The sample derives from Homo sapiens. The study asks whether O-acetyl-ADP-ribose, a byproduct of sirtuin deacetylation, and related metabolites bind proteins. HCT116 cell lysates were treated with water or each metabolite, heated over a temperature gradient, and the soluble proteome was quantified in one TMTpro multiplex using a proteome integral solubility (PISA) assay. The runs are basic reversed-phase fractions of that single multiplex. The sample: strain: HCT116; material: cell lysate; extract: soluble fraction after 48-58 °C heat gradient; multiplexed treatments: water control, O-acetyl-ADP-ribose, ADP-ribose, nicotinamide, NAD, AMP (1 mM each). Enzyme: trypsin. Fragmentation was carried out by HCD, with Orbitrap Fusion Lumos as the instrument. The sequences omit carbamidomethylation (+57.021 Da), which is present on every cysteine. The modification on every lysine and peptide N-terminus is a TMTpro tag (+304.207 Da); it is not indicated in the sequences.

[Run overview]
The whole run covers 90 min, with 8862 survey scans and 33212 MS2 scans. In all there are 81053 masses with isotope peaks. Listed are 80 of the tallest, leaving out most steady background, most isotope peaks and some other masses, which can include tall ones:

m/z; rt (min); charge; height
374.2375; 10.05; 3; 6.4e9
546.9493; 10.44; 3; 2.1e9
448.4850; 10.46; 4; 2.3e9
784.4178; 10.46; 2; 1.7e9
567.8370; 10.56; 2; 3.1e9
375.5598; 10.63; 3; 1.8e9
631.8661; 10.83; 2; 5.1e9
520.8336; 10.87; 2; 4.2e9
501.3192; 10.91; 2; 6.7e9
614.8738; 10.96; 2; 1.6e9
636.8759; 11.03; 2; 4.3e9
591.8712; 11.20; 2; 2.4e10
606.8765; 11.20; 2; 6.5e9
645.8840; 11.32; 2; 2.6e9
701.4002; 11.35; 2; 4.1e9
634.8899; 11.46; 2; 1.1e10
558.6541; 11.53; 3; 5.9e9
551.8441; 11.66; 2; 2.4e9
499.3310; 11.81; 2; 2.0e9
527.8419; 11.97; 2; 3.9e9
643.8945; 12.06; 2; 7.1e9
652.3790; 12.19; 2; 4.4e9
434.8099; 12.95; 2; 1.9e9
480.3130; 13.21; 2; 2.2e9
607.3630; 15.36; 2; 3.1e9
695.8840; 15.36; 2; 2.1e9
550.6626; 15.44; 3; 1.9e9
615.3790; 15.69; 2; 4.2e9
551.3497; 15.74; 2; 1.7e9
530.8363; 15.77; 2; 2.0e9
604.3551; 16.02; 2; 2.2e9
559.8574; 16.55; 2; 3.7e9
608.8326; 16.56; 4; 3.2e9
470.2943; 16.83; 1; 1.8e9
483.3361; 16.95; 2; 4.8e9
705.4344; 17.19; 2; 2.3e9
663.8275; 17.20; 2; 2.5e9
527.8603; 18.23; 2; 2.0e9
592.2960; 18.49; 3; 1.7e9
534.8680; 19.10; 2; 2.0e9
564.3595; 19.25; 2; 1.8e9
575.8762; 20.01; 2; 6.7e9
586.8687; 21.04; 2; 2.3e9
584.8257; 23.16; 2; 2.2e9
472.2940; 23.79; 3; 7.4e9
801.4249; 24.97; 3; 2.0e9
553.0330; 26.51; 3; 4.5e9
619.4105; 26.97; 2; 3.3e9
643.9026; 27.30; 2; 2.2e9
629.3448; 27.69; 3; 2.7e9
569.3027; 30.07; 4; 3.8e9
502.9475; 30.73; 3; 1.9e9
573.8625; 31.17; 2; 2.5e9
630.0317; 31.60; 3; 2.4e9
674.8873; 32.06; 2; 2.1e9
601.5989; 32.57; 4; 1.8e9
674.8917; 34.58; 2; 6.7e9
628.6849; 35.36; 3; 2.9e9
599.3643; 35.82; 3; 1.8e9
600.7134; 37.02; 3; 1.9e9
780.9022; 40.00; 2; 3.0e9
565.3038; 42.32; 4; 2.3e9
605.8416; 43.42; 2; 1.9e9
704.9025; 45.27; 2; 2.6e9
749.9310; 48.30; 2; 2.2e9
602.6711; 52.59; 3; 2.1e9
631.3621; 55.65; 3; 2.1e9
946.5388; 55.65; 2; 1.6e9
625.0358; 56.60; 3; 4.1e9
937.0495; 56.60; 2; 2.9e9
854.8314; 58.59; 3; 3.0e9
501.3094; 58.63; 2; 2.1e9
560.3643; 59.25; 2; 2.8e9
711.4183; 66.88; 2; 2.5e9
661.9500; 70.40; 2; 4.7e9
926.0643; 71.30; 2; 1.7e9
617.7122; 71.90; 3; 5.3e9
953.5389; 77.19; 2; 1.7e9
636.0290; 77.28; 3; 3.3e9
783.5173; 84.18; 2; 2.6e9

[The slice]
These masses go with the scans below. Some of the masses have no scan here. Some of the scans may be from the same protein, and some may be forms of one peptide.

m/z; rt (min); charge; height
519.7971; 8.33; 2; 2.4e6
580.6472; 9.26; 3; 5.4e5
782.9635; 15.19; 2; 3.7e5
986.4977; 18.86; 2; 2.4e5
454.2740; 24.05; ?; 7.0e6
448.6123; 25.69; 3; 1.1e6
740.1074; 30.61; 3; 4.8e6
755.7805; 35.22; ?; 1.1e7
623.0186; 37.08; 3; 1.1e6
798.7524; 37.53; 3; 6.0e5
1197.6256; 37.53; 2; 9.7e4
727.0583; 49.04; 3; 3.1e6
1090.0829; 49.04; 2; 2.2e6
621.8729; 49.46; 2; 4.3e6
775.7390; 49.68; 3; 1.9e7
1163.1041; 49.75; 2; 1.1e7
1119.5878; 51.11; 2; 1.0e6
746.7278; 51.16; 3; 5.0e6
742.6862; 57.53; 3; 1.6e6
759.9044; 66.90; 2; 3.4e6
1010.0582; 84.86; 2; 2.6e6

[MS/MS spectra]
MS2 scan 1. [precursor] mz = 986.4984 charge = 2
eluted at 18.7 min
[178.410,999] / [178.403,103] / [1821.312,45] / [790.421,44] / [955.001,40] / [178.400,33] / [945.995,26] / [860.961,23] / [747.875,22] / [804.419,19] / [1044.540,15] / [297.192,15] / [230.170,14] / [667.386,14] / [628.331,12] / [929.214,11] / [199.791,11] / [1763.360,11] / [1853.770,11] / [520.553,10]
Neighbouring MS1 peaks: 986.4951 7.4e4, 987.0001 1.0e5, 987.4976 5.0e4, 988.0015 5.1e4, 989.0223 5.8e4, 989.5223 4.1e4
Peptide: unidentified

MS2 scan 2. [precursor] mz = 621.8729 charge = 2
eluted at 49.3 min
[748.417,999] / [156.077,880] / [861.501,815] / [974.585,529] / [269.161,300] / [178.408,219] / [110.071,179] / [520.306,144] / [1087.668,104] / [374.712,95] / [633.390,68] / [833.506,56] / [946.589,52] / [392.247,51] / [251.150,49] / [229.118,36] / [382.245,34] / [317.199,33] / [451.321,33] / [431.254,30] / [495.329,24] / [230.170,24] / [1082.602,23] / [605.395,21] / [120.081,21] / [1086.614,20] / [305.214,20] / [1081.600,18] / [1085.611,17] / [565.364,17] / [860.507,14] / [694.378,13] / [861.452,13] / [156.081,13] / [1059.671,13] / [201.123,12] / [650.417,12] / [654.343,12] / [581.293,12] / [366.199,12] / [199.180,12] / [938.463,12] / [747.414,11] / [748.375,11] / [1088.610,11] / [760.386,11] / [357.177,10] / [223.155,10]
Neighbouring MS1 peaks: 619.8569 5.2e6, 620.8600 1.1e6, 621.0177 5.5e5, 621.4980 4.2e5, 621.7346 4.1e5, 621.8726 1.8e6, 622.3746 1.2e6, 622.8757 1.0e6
Peptide: SQLDIIIH (very high)
From: X-ray repair cross-complementing protein 5 (XRCC5, P13010)
Matched peaks: b4 (748.417); y1 (156.077); b5 (861.501); b6 (974.585); y2 (269.161); imm(H) (110.071); b2 (520.306); b7 (1087.668); b3 (633.390); a5 (833.506); a6 (946.589); b1 (392.247); y2-H2O (251.150); internal-LD (229.118); y3 (382.245); y4 (495.329); a3 (605.395); cleaved tag (305.214); a7 (1059.671); internal-LD-CO (201.123); internal-QLD (357.177)

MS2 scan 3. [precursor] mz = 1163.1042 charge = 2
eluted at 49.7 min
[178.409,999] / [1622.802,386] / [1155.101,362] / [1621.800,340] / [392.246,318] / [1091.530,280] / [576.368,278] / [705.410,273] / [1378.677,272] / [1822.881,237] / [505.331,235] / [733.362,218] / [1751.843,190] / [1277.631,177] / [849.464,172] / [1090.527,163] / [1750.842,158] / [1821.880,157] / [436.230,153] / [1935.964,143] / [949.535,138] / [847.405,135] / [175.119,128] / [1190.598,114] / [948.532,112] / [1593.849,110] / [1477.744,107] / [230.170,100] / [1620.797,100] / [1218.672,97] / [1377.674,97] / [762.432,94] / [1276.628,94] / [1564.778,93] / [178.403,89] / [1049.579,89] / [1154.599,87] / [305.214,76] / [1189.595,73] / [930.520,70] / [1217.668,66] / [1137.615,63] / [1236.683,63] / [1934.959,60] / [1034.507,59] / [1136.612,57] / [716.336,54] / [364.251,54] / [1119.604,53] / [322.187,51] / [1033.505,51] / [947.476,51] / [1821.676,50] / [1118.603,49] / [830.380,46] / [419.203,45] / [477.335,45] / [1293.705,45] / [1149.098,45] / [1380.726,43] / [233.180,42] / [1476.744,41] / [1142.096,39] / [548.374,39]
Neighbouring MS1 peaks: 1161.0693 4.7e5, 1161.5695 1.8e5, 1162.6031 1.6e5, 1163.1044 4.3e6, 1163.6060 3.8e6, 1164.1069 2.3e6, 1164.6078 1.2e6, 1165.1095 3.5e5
Peptide: SLAEGSVTSVGSVNPAENFR (very high)
From: X-ray repair cross-complementing protein 5 (XRCC5, P13010)
Matched peaks: b1 (392.246); b3 (576.368); b4 (705.410); b2 (505.331); y6 (733.362); b6 (849.464); y10 (1090.527); y3 (436.230); y7 (847.405); y1 (175.119); b7 (948.532); y16 (1620.797); b10-H2O 13C (1218.672); y13 (1377.674); b5 (762.432); y12 (1276.628); b8 (1049.579); precursor-NH3++ (1154.599); cleaved tag (305.214); y11 (1189.595); b7-H2O (930.520); b10-H2O (1217.668); b9 13C (1137.615); y9 13C (1034.507); b9 (1136.612); y6-NH3 (716.336); a1 (364.251); b9-H2O 13C (1119.604); y2 (322.187); y9 (1033.505); b9-H2O (1118.603); y7-NH3 (830.380); y3-NH3 (419.203); a2 (477.335); y14 (1476.744); a3 (548.374)

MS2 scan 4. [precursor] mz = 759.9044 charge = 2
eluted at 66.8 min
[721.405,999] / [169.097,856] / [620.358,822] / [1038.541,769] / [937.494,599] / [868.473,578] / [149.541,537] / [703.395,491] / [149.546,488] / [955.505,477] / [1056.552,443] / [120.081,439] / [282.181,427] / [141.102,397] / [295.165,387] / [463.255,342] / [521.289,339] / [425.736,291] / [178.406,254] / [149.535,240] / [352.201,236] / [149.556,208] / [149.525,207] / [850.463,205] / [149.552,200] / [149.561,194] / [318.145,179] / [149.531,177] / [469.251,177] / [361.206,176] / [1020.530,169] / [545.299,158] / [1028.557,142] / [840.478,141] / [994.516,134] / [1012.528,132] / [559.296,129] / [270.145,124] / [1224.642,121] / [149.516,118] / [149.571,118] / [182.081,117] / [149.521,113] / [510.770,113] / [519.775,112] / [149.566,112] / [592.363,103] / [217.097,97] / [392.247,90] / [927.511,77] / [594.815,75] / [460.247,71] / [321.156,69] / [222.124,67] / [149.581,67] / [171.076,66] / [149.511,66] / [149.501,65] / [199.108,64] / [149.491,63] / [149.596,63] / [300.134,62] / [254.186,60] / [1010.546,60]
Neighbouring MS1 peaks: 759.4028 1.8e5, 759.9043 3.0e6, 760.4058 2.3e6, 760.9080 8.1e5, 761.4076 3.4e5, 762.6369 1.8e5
Peptide: SEVTFSTPALY (very high)
From: Long-chain fatty acid transport protein 2 (SLC27A2, O14975)
Matched peaks: b4 (721.405); internal-PA (169.097); b3 (620.358); b7-H2O (1038.541); b6-H2O (937.494); b5 (868.473); b4-H2O (703.395); b6 (955.505); b7 (1056.552); imm(F) (120.081); internal-PAL (282.181); internal-PA-CO (141.102); y2 (295.165); y4 (463.255); b2 (521.289); b5-H2O (850.463); a7 (1028.557); a5 (840.478); internal-TPA (270.145); b9 (1224.642); y1 (182.081); a3 (592.363); b1 (392.247); a6 (927.511); internal-TP (199.108)

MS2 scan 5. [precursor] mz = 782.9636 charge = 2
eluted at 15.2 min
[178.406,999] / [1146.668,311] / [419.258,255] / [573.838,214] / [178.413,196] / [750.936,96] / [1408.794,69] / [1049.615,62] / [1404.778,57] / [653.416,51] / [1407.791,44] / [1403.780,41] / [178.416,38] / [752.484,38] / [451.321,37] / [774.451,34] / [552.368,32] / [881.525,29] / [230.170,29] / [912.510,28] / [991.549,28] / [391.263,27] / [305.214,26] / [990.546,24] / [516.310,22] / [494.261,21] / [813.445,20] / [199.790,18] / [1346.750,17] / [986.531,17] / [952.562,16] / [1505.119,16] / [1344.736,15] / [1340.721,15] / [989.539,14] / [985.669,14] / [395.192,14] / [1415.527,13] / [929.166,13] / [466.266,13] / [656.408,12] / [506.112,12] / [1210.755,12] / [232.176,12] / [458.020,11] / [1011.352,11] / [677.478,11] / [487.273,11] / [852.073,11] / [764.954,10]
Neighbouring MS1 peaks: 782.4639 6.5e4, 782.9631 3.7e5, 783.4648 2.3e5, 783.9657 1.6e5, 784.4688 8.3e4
Peptide: NPPAEVTTK (very high)
From: X-ray repair cross-complementing protein 5 (XRCC5, P13010)
Matched peaks: y8 (1146.668); b1 (419.258); y8++ (573.838); y7 (1049.615); y3 (653.416); y4 (752.484); y1 (451.321); precursor-NH3++ (774.451); y2 (552.368); y5 (881.525); b6 (912.510); a1 (391.263); cleaved tag (305.214); b2 (516.310); internal-PPAEV (494.261); b5 (813.445); y6 (952.562); internal-PPAE (395.192)

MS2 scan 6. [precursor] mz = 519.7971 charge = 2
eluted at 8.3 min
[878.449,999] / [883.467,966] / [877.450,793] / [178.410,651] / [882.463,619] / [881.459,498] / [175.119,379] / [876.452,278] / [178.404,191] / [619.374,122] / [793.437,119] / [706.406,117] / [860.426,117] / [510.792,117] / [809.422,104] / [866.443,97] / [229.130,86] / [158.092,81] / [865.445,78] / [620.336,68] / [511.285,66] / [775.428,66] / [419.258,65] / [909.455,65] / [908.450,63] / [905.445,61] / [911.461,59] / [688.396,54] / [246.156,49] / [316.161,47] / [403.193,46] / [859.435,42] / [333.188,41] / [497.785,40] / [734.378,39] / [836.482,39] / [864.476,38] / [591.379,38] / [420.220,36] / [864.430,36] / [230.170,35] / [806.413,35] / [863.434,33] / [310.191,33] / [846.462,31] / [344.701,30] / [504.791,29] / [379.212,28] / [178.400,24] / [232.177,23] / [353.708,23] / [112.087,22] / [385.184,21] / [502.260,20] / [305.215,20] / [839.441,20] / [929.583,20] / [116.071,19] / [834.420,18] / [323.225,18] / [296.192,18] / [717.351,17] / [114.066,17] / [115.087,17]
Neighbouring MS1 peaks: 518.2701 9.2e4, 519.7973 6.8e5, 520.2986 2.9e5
Peptide: NTVSSAR (high)
From: Actin-related protein 2/3 complex subunit 5 (ARPC5, O15511)
Matched peaks: y1 (175.119); b3 (619.374); b5 (793.437); b4 (706.406); precursor-H2O++ (510.792); y2-NH3 (229.130); y1-NH3 (158.092); y6 (620.336); precursor-NH3++ (511.285); b5-H2O (775.428); b1 (419.258); b4-H2O (688.396); y2 (246.156); y3-NH3 (316.161); y4-NH3 (403.193); y3 (333.188); a6 (836.482); b6 (864.476); a3 (591.379); y4 (420.220); b6-H2O (846.462); imm(R-NH3) (112.087); y5-NH3 (502.260); cleaved tag (305.215)

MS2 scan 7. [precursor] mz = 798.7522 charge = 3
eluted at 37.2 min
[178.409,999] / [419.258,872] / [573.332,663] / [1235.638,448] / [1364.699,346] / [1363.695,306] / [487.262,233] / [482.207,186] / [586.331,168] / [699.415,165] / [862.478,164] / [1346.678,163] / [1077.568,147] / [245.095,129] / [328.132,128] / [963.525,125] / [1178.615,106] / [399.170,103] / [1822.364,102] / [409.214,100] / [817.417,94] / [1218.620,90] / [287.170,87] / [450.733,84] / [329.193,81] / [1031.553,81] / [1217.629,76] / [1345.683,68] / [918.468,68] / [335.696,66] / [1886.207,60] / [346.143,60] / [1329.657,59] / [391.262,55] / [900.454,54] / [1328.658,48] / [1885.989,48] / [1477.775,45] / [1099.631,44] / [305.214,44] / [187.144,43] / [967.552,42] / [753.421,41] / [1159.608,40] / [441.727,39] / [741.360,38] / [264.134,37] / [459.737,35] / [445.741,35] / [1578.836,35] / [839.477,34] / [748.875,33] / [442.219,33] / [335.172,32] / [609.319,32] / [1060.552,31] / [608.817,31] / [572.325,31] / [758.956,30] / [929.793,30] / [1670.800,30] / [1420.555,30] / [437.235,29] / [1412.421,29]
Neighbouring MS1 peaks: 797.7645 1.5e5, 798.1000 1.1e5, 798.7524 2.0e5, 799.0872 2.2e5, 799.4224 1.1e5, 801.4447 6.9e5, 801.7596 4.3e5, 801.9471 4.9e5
Peptide: NPGPM[Oxidation]TLQGTNTYLVGTGPR (very high)
From: Endoribonuclease LACTB2 (LACTB2, Q53H82)
Matched peaks: b1 (419.258); b3 (573.332); y12 (1235.638); y13 13C (1364.699); y13 (1363.695); y5 (487.262); y6 (586.331); y7 (699.415); y8 (862.478); y13-NH3 (1346.678); y10 (1077.568); internal-PM[Oxidation] (245.095); internal-PM[Oxidation]T-H2O (328.132); y9 (963.525); y11 (1178.615); internal-PGPM[Oxidation] (399.170); b5 (817.417); y12-NH3 (1218.620); y3 (329.193); b7 (1031.553); y12-H2O (1217.629); y13-H2O (1345.683); b6 (918.468); internal-PM[Oxidation]T (346.143); a1 (391.262); b6-H2O (900.454); cleaved tag (305.214); b7-CH4SO (967.552); b5-CH4SO (753.421); b8 (1159.608); y12-H2O++ (609.319)

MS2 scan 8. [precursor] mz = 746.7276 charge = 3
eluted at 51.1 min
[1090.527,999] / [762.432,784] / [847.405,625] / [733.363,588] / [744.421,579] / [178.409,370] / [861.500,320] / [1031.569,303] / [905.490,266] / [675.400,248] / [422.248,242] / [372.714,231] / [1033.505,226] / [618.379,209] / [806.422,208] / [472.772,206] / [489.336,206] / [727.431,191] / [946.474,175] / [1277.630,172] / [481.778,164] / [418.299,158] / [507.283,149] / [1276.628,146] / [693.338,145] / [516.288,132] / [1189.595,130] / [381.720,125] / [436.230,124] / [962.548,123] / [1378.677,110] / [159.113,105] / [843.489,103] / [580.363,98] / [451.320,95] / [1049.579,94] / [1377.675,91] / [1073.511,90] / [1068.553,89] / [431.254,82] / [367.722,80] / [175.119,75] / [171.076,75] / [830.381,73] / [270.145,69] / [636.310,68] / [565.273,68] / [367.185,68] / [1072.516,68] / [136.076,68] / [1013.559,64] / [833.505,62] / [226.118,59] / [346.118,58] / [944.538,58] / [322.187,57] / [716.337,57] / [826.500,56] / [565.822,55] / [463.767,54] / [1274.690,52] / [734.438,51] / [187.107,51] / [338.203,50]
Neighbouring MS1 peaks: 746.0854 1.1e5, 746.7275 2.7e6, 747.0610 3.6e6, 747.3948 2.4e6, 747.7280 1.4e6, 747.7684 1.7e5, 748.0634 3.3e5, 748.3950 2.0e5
Against scan 3, this peptide measures about 87.03 Da lighter. Recurring here: scan 3's y3, y6, y7, y9, y10, y11, y12 and y13. Moved by the same mass: scan 3's b2 to 418.299 (b1 here), b3 to 489.336 (b2 here), b4 to 618.379 (b3 here), b5 to 675.400 (b4 here), b6 to 762.432 (b5 here).
Peptide: LAEGSVTSVGSVNPAENFR (very high)
From: X-ray repair cross-complementing protein 5 (XRCC5, P13010)
Matched peaks: y10 (1090.527); b5 (762.432); y7 (847.405); y6 (733.363); b5-H2O (744.421); b6 (861.500); b8-H2O (1031.569); b4 (675.400); y9 (1033.505); b3 (618.379); b2 (489.336); y8 (946.474); y12 13C (1277.630); b1 (418.299); y12 (1276.628); y11 (1189.595); y3 (436.230); b7 (962.548); y13 13C (1378.677); internal-SV-CO (159.113); b6-H2O (843.489); b8 (1049.579); y13 (1377.675); y10-H2O 13C (1073.511); y1 (175.119); y7-NH3 (830.381); y5 (636.310); y4 (565.273); y6++ (367.185); y10-H2O (1072.516); a6 (833.505); b7-H2O (944.538); y2 (322.187); y6-NH3 (716.337); b11-H2O (1274.690); a5 (734.438); internal-SV (187.107)

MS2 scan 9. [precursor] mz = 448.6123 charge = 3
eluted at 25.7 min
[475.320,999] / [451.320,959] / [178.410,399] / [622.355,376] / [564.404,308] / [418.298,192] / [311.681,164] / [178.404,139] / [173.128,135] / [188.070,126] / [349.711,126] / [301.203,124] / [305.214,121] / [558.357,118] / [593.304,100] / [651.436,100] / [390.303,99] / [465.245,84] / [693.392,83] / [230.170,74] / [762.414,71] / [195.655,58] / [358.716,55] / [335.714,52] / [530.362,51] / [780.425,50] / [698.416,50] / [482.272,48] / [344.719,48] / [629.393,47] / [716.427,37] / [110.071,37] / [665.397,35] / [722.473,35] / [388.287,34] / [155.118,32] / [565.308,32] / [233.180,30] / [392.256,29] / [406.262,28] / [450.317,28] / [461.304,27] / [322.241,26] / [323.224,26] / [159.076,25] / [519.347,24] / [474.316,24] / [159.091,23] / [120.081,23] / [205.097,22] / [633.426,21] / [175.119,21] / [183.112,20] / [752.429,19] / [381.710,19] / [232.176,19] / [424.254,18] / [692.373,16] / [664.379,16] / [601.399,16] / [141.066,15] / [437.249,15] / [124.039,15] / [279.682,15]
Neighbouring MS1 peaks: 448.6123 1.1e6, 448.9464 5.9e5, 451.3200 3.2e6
Peptide: IGM[Oxidation]ASIK (very high)
From: Long-chain fatty acid transport protein 2 (SLC27A2, O14975)
Matched peaks: b2 (475.320); y1 (451.320); b3 (622.355); y2 (564.404); b1 (418.298); cleaved tag (305.214); b3-CH4SO (558.357); y3 (651.436); a1 (390.303); b4 (693.392); b5-H2O (762.414); b5 (780.425); b4-CH4SO (629.393); b5-CH4SO (716.427); a4 (665.397); y4 (722.473); internal-AS (159.076); y3-H2O (633.426); a5 (752.429); internal-AS-H2O (141.066)

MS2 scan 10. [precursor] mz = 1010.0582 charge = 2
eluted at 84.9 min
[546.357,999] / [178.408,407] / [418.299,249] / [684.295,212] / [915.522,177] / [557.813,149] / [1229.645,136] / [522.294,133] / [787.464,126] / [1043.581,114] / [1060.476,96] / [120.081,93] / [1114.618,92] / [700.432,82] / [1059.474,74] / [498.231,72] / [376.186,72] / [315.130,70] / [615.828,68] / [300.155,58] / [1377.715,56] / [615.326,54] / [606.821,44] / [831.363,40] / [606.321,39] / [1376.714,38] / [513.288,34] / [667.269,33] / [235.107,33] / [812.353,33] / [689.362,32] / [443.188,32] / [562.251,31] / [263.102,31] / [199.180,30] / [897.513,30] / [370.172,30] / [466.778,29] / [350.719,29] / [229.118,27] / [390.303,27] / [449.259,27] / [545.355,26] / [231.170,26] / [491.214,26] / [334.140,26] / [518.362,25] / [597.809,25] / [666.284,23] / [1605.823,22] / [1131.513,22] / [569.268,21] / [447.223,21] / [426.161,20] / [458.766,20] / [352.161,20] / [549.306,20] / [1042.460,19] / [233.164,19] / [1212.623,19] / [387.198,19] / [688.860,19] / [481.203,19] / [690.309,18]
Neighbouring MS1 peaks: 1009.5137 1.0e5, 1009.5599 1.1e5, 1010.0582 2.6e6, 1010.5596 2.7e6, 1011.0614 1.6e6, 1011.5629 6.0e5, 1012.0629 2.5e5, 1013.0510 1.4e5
Peptide: IQPGSQQADFLDALIV (very high)
From: X-ray repair cross-complementing protein 5 (XRCC5, P13010)
Matched peaks: b2 (546.357); b1 (418.299); b6 (915.522); b9 (1229.645); b5 (787.464); b7 (1043.581); imm(F) (120.081); b8 (1114.618); b4 (700.432); internal-PGSQQ (498.231); internal-DFL (376.186); internal-QAD (315.130); internal-LDA (300.155); b10 13C (1377.715); b10 (1376.714); internal-DF-CO (235.107); internal-QQAD (443.188); internal-DF (263.102); b6-H2O (897.513); internal-QPGS (370.172); internal-LD (229.118); a1 (390.303); y2 (231.170); internal-DFLD (491.214); internal-ADF (334.140); a2 (518.362); internal-PGSQQA (569.268); internal-ADFL (447.223); b9-NH3 (1212.623)

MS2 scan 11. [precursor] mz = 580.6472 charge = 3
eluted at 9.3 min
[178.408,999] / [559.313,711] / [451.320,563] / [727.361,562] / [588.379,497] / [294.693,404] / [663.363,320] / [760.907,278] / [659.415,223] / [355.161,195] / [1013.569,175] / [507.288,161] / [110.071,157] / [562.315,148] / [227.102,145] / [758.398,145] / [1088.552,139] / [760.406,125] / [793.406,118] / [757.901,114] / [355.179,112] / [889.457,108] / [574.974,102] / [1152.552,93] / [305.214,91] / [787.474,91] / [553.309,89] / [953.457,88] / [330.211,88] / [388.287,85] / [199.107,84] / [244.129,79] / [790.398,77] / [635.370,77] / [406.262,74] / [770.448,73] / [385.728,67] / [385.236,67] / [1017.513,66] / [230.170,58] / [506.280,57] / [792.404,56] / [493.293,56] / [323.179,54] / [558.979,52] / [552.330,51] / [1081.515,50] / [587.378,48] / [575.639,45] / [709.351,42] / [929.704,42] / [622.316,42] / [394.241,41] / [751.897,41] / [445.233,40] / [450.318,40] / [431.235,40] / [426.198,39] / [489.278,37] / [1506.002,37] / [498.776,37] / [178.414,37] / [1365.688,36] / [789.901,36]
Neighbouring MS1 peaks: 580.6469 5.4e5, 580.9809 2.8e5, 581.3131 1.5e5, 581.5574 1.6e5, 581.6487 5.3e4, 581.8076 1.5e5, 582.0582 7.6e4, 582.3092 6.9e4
Peptide: TSSM[Oxidation]PEQAHK (very high)
From: Lon protease homolog 2, peroxisomal (LONP2, Q86WA8)
Matched peaks: precursor-CH4SO+++ (559.313); y1 (451.320); b4 (727.361); y2 (588.379); y2++ (294.693); b4-CH4SO (663.363); y3 (659.415); internal-PEQ (355.161); y6 (1013.569); y6++ (507.288); imm(H) (110.071); b3-H2O (562.315); internal-PE (227.102); b8-CH4SO (1088.552); b6-CH4SO (889.457); precursor-NH3+++ (574.974); b8 (1152.552); cleaved tag (305.214); y4 (787.474); b6 (953.457); y3++ (330.211); internal-PE-CO (199.107); b1 (406.262); y4-NH3 (770.448); y4-NH3++ (385.728); b7-CH4SO (1017.513); b2 (493.293); a3 (552.330); b7 (1081.515); b4-H2O (709.351); y4++ (394.241); internal-PEQA (426.198); y6-NH3++ (498.776)

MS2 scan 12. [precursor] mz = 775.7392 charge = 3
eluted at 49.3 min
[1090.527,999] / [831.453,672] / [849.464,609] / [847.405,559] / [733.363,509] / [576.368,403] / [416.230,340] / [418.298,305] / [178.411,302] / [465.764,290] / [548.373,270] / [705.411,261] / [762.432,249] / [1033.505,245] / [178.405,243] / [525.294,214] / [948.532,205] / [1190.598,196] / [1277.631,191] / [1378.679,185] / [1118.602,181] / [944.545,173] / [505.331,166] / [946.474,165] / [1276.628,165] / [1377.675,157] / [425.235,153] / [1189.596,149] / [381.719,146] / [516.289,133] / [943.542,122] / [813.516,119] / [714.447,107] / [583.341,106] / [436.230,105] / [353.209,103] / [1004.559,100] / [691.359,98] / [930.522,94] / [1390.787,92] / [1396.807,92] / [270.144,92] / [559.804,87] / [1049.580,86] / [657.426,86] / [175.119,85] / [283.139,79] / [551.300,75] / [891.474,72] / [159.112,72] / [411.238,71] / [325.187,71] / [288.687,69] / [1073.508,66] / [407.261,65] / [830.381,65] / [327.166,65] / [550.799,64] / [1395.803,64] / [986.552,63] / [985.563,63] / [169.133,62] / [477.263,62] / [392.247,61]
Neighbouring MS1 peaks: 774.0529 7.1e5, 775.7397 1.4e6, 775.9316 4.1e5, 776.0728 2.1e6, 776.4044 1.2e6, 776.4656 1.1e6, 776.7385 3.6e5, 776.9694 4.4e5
The same neutral mass as scan 3, at another charge and at about the same time. The peaks in common include scan 3's y3, y6, y7, y9, y10, y11, y12 and y13.
Peptide: SLAEGSVTSVGSVNPAENFR (very high)
From: X-ray repair cross-complementing protein 5 (XRCC5, P13010)
Matched peaks: y10 (1090.527); b6-H2O (831.453); b6 (849.464); y7 (847.405); y6 (733.363); b3 (576.368); a3 (548.373); b4 (705.411); b5 (762.432); y9 (1033.505); b7 (948.532); y11 13C (1190.598); y12 13C (1277.631); y13 13C (1378.679); b9-H2O (1118.602); b2 (505.331); y8 (946.474); y12 (1276.628); y13 (1377.675); y11 (1189.596); y3 (436.230); b7-H2O (930.522); b8 (1049.580); y1 (175.119); y4++ (283.139); y10-NH3 (1073.508); y7-NH3 (830.381); b1 (392.247)

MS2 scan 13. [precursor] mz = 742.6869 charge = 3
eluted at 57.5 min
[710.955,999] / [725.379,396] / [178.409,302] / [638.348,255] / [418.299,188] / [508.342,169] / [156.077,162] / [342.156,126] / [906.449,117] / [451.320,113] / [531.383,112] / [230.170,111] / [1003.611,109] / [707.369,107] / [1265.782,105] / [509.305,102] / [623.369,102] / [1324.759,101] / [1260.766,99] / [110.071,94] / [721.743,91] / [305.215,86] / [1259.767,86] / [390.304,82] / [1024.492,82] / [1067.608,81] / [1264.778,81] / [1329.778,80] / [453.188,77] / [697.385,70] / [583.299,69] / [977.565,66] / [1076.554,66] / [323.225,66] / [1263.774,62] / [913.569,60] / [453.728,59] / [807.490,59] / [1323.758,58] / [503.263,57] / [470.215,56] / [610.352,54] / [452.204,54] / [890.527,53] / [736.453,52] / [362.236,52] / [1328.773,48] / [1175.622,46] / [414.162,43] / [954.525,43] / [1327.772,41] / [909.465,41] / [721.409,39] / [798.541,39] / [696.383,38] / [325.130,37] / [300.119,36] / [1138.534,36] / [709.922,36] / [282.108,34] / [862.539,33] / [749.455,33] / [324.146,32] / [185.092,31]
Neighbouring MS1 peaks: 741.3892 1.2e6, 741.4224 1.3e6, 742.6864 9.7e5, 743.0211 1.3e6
Peptide: GFESPSDNSSAM[Oxidation]LLQWH (very high)
From: Actin-related protein 2/3 complex subunit 5 (ARPC5, O15511)
Matched peaks: b4 (725.379); b3 (638.348); y1 (156.077); y2 (342.156); b4-H2O (707.369); b2 (509.305); imm(H) (110.071); cleaved tag (305.215); b7 (1024.492); y3-NH3 (453.188); a4 (697.385); y4 (583.299); y3 (470.215); a3 (610.352); y3-H2O (452.204); b1 (362.236); internal-PSDN (414.162); b6 (909.465); y5 (696.383); internal-PSD (300.119); b8 (1138.534); internal-PSD-H2O (282.108); y2-H2O (324.146)

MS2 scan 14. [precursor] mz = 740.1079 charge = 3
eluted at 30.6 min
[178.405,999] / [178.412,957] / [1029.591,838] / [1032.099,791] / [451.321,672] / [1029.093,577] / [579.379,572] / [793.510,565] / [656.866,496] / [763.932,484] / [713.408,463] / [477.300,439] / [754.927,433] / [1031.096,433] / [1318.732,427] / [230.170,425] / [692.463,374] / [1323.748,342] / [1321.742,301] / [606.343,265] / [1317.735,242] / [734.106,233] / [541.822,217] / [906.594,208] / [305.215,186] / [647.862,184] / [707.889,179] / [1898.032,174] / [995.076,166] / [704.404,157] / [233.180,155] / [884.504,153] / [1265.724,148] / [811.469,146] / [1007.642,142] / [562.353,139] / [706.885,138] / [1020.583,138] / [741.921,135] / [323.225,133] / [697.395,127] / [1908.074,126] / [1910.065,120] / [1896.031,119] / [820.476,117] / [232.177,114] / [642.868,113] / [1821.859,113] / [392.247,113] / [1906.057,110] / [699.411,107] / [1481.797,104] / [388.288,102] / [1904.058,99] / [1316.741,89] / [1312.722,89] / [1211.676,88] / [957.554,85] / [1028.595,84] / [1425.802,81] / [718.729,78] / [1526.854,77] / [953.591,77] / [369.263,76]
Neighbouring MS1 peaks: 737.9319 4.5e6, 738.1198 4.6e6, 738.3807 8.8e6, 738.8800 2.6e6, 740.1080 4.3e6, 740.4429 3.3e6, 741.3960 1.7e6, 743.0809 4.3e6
Peptide: KTDEETLTLQK (very high)
From: Scavenger receptor class A member 3 (SCARA3, Q6AZY7)
Matched peaks: y1 (451.321); y2 (579.379); y4 (793.510); b6++ (656.866); b8++ (763.932); b7++ (713.408); b3++ (477.300); b8-H2O++ (754.927); y3 (692.463); b5++ (606.343); precursor-H2O+++ (734.106); b4++ (541.822); y5 (906.594); cleaved tag (305.215); b6-H2O++ (647.862); b7-H2O++ (704.404); b10++ (884.504); y8 (1265.724); b9-H2O++ (811.469); y6 (1007.642); y2-NH3 (562.353); b9++ (820.476); y10 (1481.797); b6 (1312.722); b5 (1211.676); b7 (1425.802); b8 (1526.854); b3 (953.591); b1++ (369.263)

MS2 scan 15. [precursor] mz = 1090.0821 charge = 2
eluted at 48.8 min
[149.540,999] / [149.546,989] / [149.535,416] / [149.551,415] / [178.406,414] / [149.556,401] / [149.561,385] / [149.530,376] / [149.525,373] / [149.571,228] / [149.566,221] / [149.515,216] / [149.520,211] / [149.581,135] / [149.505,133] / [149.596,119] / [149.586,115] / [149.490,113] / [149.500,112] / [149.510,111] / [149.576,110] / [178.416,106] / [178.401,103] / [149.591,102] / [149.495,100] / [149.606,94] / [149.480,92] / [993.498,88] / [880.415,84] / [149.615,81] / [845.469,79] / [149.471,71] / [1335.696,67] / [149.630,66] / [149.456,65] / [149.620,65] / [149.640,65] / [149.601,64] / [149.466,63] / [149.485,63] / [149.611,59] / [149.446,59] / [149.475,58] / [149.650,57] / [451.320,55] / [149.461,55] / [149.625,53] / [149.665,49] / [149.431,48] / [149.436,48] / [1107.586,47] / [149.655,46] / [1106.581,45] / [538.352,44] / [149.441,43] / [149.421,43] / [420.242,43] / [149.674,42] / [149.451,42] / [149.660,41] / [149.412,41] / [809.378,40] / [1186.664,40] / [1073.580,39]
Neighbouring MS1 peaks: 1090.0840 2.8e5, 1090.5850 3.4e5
Peptide: DCTQAILLDGSYSK (high)
From: RNA polymerase II-associated protein 3 (RPAP3, Q9H6T3)
Matched peaks: b6 (993.498); b5 (880.415); y5 (845.469); y1 (451.320); b7 13C (1107.586); b7 (1106.581); y2 (538.352); b1 (420.242); b4 (809.378); y8 (1186.664); y7 (1073.580)

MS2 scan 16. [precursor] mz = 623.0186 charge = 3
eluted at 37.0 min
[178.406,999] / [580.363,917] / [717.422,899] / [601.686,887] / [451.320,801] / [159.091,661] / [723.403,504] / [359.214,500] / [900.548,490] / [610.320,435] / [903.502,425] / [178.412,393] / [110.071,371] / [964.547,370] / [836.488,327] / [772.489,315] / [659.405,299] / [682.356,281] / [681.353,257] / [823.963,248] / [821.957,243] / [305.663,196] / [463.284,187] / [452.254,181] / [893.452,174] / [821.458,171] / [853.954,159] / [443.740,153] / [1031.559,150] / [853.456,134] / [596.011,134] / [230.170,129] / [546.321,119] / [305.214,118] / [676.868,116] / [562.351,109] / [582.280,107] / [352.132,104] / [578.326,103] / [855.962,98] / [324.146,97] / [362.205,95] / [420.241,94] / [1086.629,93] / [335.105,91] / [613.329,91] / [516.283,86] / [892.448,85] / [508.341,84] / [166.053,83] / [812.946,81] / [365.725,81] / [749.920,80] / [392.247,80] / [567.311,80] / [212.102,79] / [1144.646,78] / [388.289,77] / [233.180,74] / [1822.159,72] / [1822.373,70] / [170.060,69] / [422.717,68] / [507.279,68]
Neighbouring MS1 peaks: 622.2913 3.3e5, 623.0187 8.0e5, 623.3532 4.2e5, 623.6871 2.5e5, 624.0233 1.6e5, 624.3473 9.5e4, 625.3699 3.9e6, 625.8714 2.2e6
Peptide: SAM[Oxidation]LLQWHEK (very high)
From: Actin-related protein 2/3 complex subunit 5 (ARPC5, O15511)
Matched peaks: y2 (580.363); y3 (717.422); precursor-CH4SO+++ (601.686); y1 (451.320); imm(W) (159.091); b4 (723.403); y3++ (359.214); b6-CH4SO (900.548); b3 (610.320); y4 (903.502); imm(H) (110.071); b6 (964.547); b5 (836.488); b5-CH4SO (772.489); b4-CH4SO (659.405); b2 (463.284); y4++ (452.254); y4-NH3++ (443.740); y5 (1031.559); b3-CH4SO (546.321); cleaved tag (305.214); y2-H2O (562.351); internal-WH (324.146); b7-CH4SO (1086.629); y5++ (516.283); b1 (392.247); y6 (1144.646); y5-H2O++ (507.279)

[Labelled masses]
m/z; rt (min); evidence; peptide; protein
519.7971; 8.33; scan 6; NTVSSAR; ARPC5
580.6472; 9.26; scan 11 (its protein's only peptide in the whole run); TSSM[Oxidation]PEQAHK; LONP2 (rests on one peptide)
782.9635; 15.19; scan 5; NPPAEVTTK; XRCC5
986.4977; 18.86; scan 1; unlabelled; -
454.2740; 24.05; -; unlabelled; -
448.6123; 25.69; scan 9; IGM[Oxidation]ASIK; SLC27A2
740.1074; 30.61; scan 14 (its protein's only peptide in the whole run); KTDEETLTLQK; SCARA3 (rests on one peptide)
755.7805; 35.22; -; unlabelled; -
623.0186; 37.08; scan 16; SAM[Oxidation]LLQWHEK; ARPC5
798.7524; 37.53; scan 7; NPGPM[Oxidation]TLQGTNTYLVGTGPR; LACTB2
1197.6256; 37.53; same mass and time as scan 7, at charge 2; NPGPM[Oxidation]TLQGTNTYLVGTGPR; LACTB2
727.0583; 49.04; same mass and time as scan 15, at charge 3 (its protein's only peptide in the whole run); DCTQAILLDGSYSK; RPAP3 (rests on one peptide)
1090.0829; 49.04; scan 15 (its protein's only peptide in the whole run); DCTQAILLDGSYSK; RPAP3 (rests on one peptide)
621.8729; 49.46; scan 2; SQLDIIIH; XRCC5
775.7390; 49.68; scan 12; SLAEGSVTSVGSVNPAENFR; XRCC5
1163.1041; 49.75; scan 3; SLAEGSVTSVGSVNPAENFR; XRCC5
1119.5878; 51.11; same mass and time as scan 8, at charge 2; LAEGSVTSVGSVNPAENFR; XRCC5
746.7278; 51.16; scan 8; LAEGSVTSVGSVNPAENFR; XRCC5
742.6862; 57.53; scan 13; GFESPSDNSSAM[Oxidation]LLQWH; ARPC5
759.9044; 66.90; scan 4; SEVTFSTPALY; SLC27A2
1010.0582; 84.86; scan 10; IQPGSQQADFLDALIV; XRCC5

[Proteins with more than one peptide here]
- Scans 2, 3, 5, 8, 10 and 12: 5 peptides of X-ray repair cross-complementing protein 5 (XRCC5, P13010). These scans cover residues 98-113, 145-152, 517-525 and 580-599 of its 732 residues.
- Scans 4 and 9: 2 peptides of Long-chain fatty acid transport protein 2 (SLC27A2, O14975). These scans cover residues 212-222 and 524-530 of its 620 residues.
- Scans 6, 13 and 16: 3 peptides of Actin-related protein 2/3 complex subunit 5 (ARPC5, O15511). These scans cover residues 4-10 and 113-131 of its 151 residues.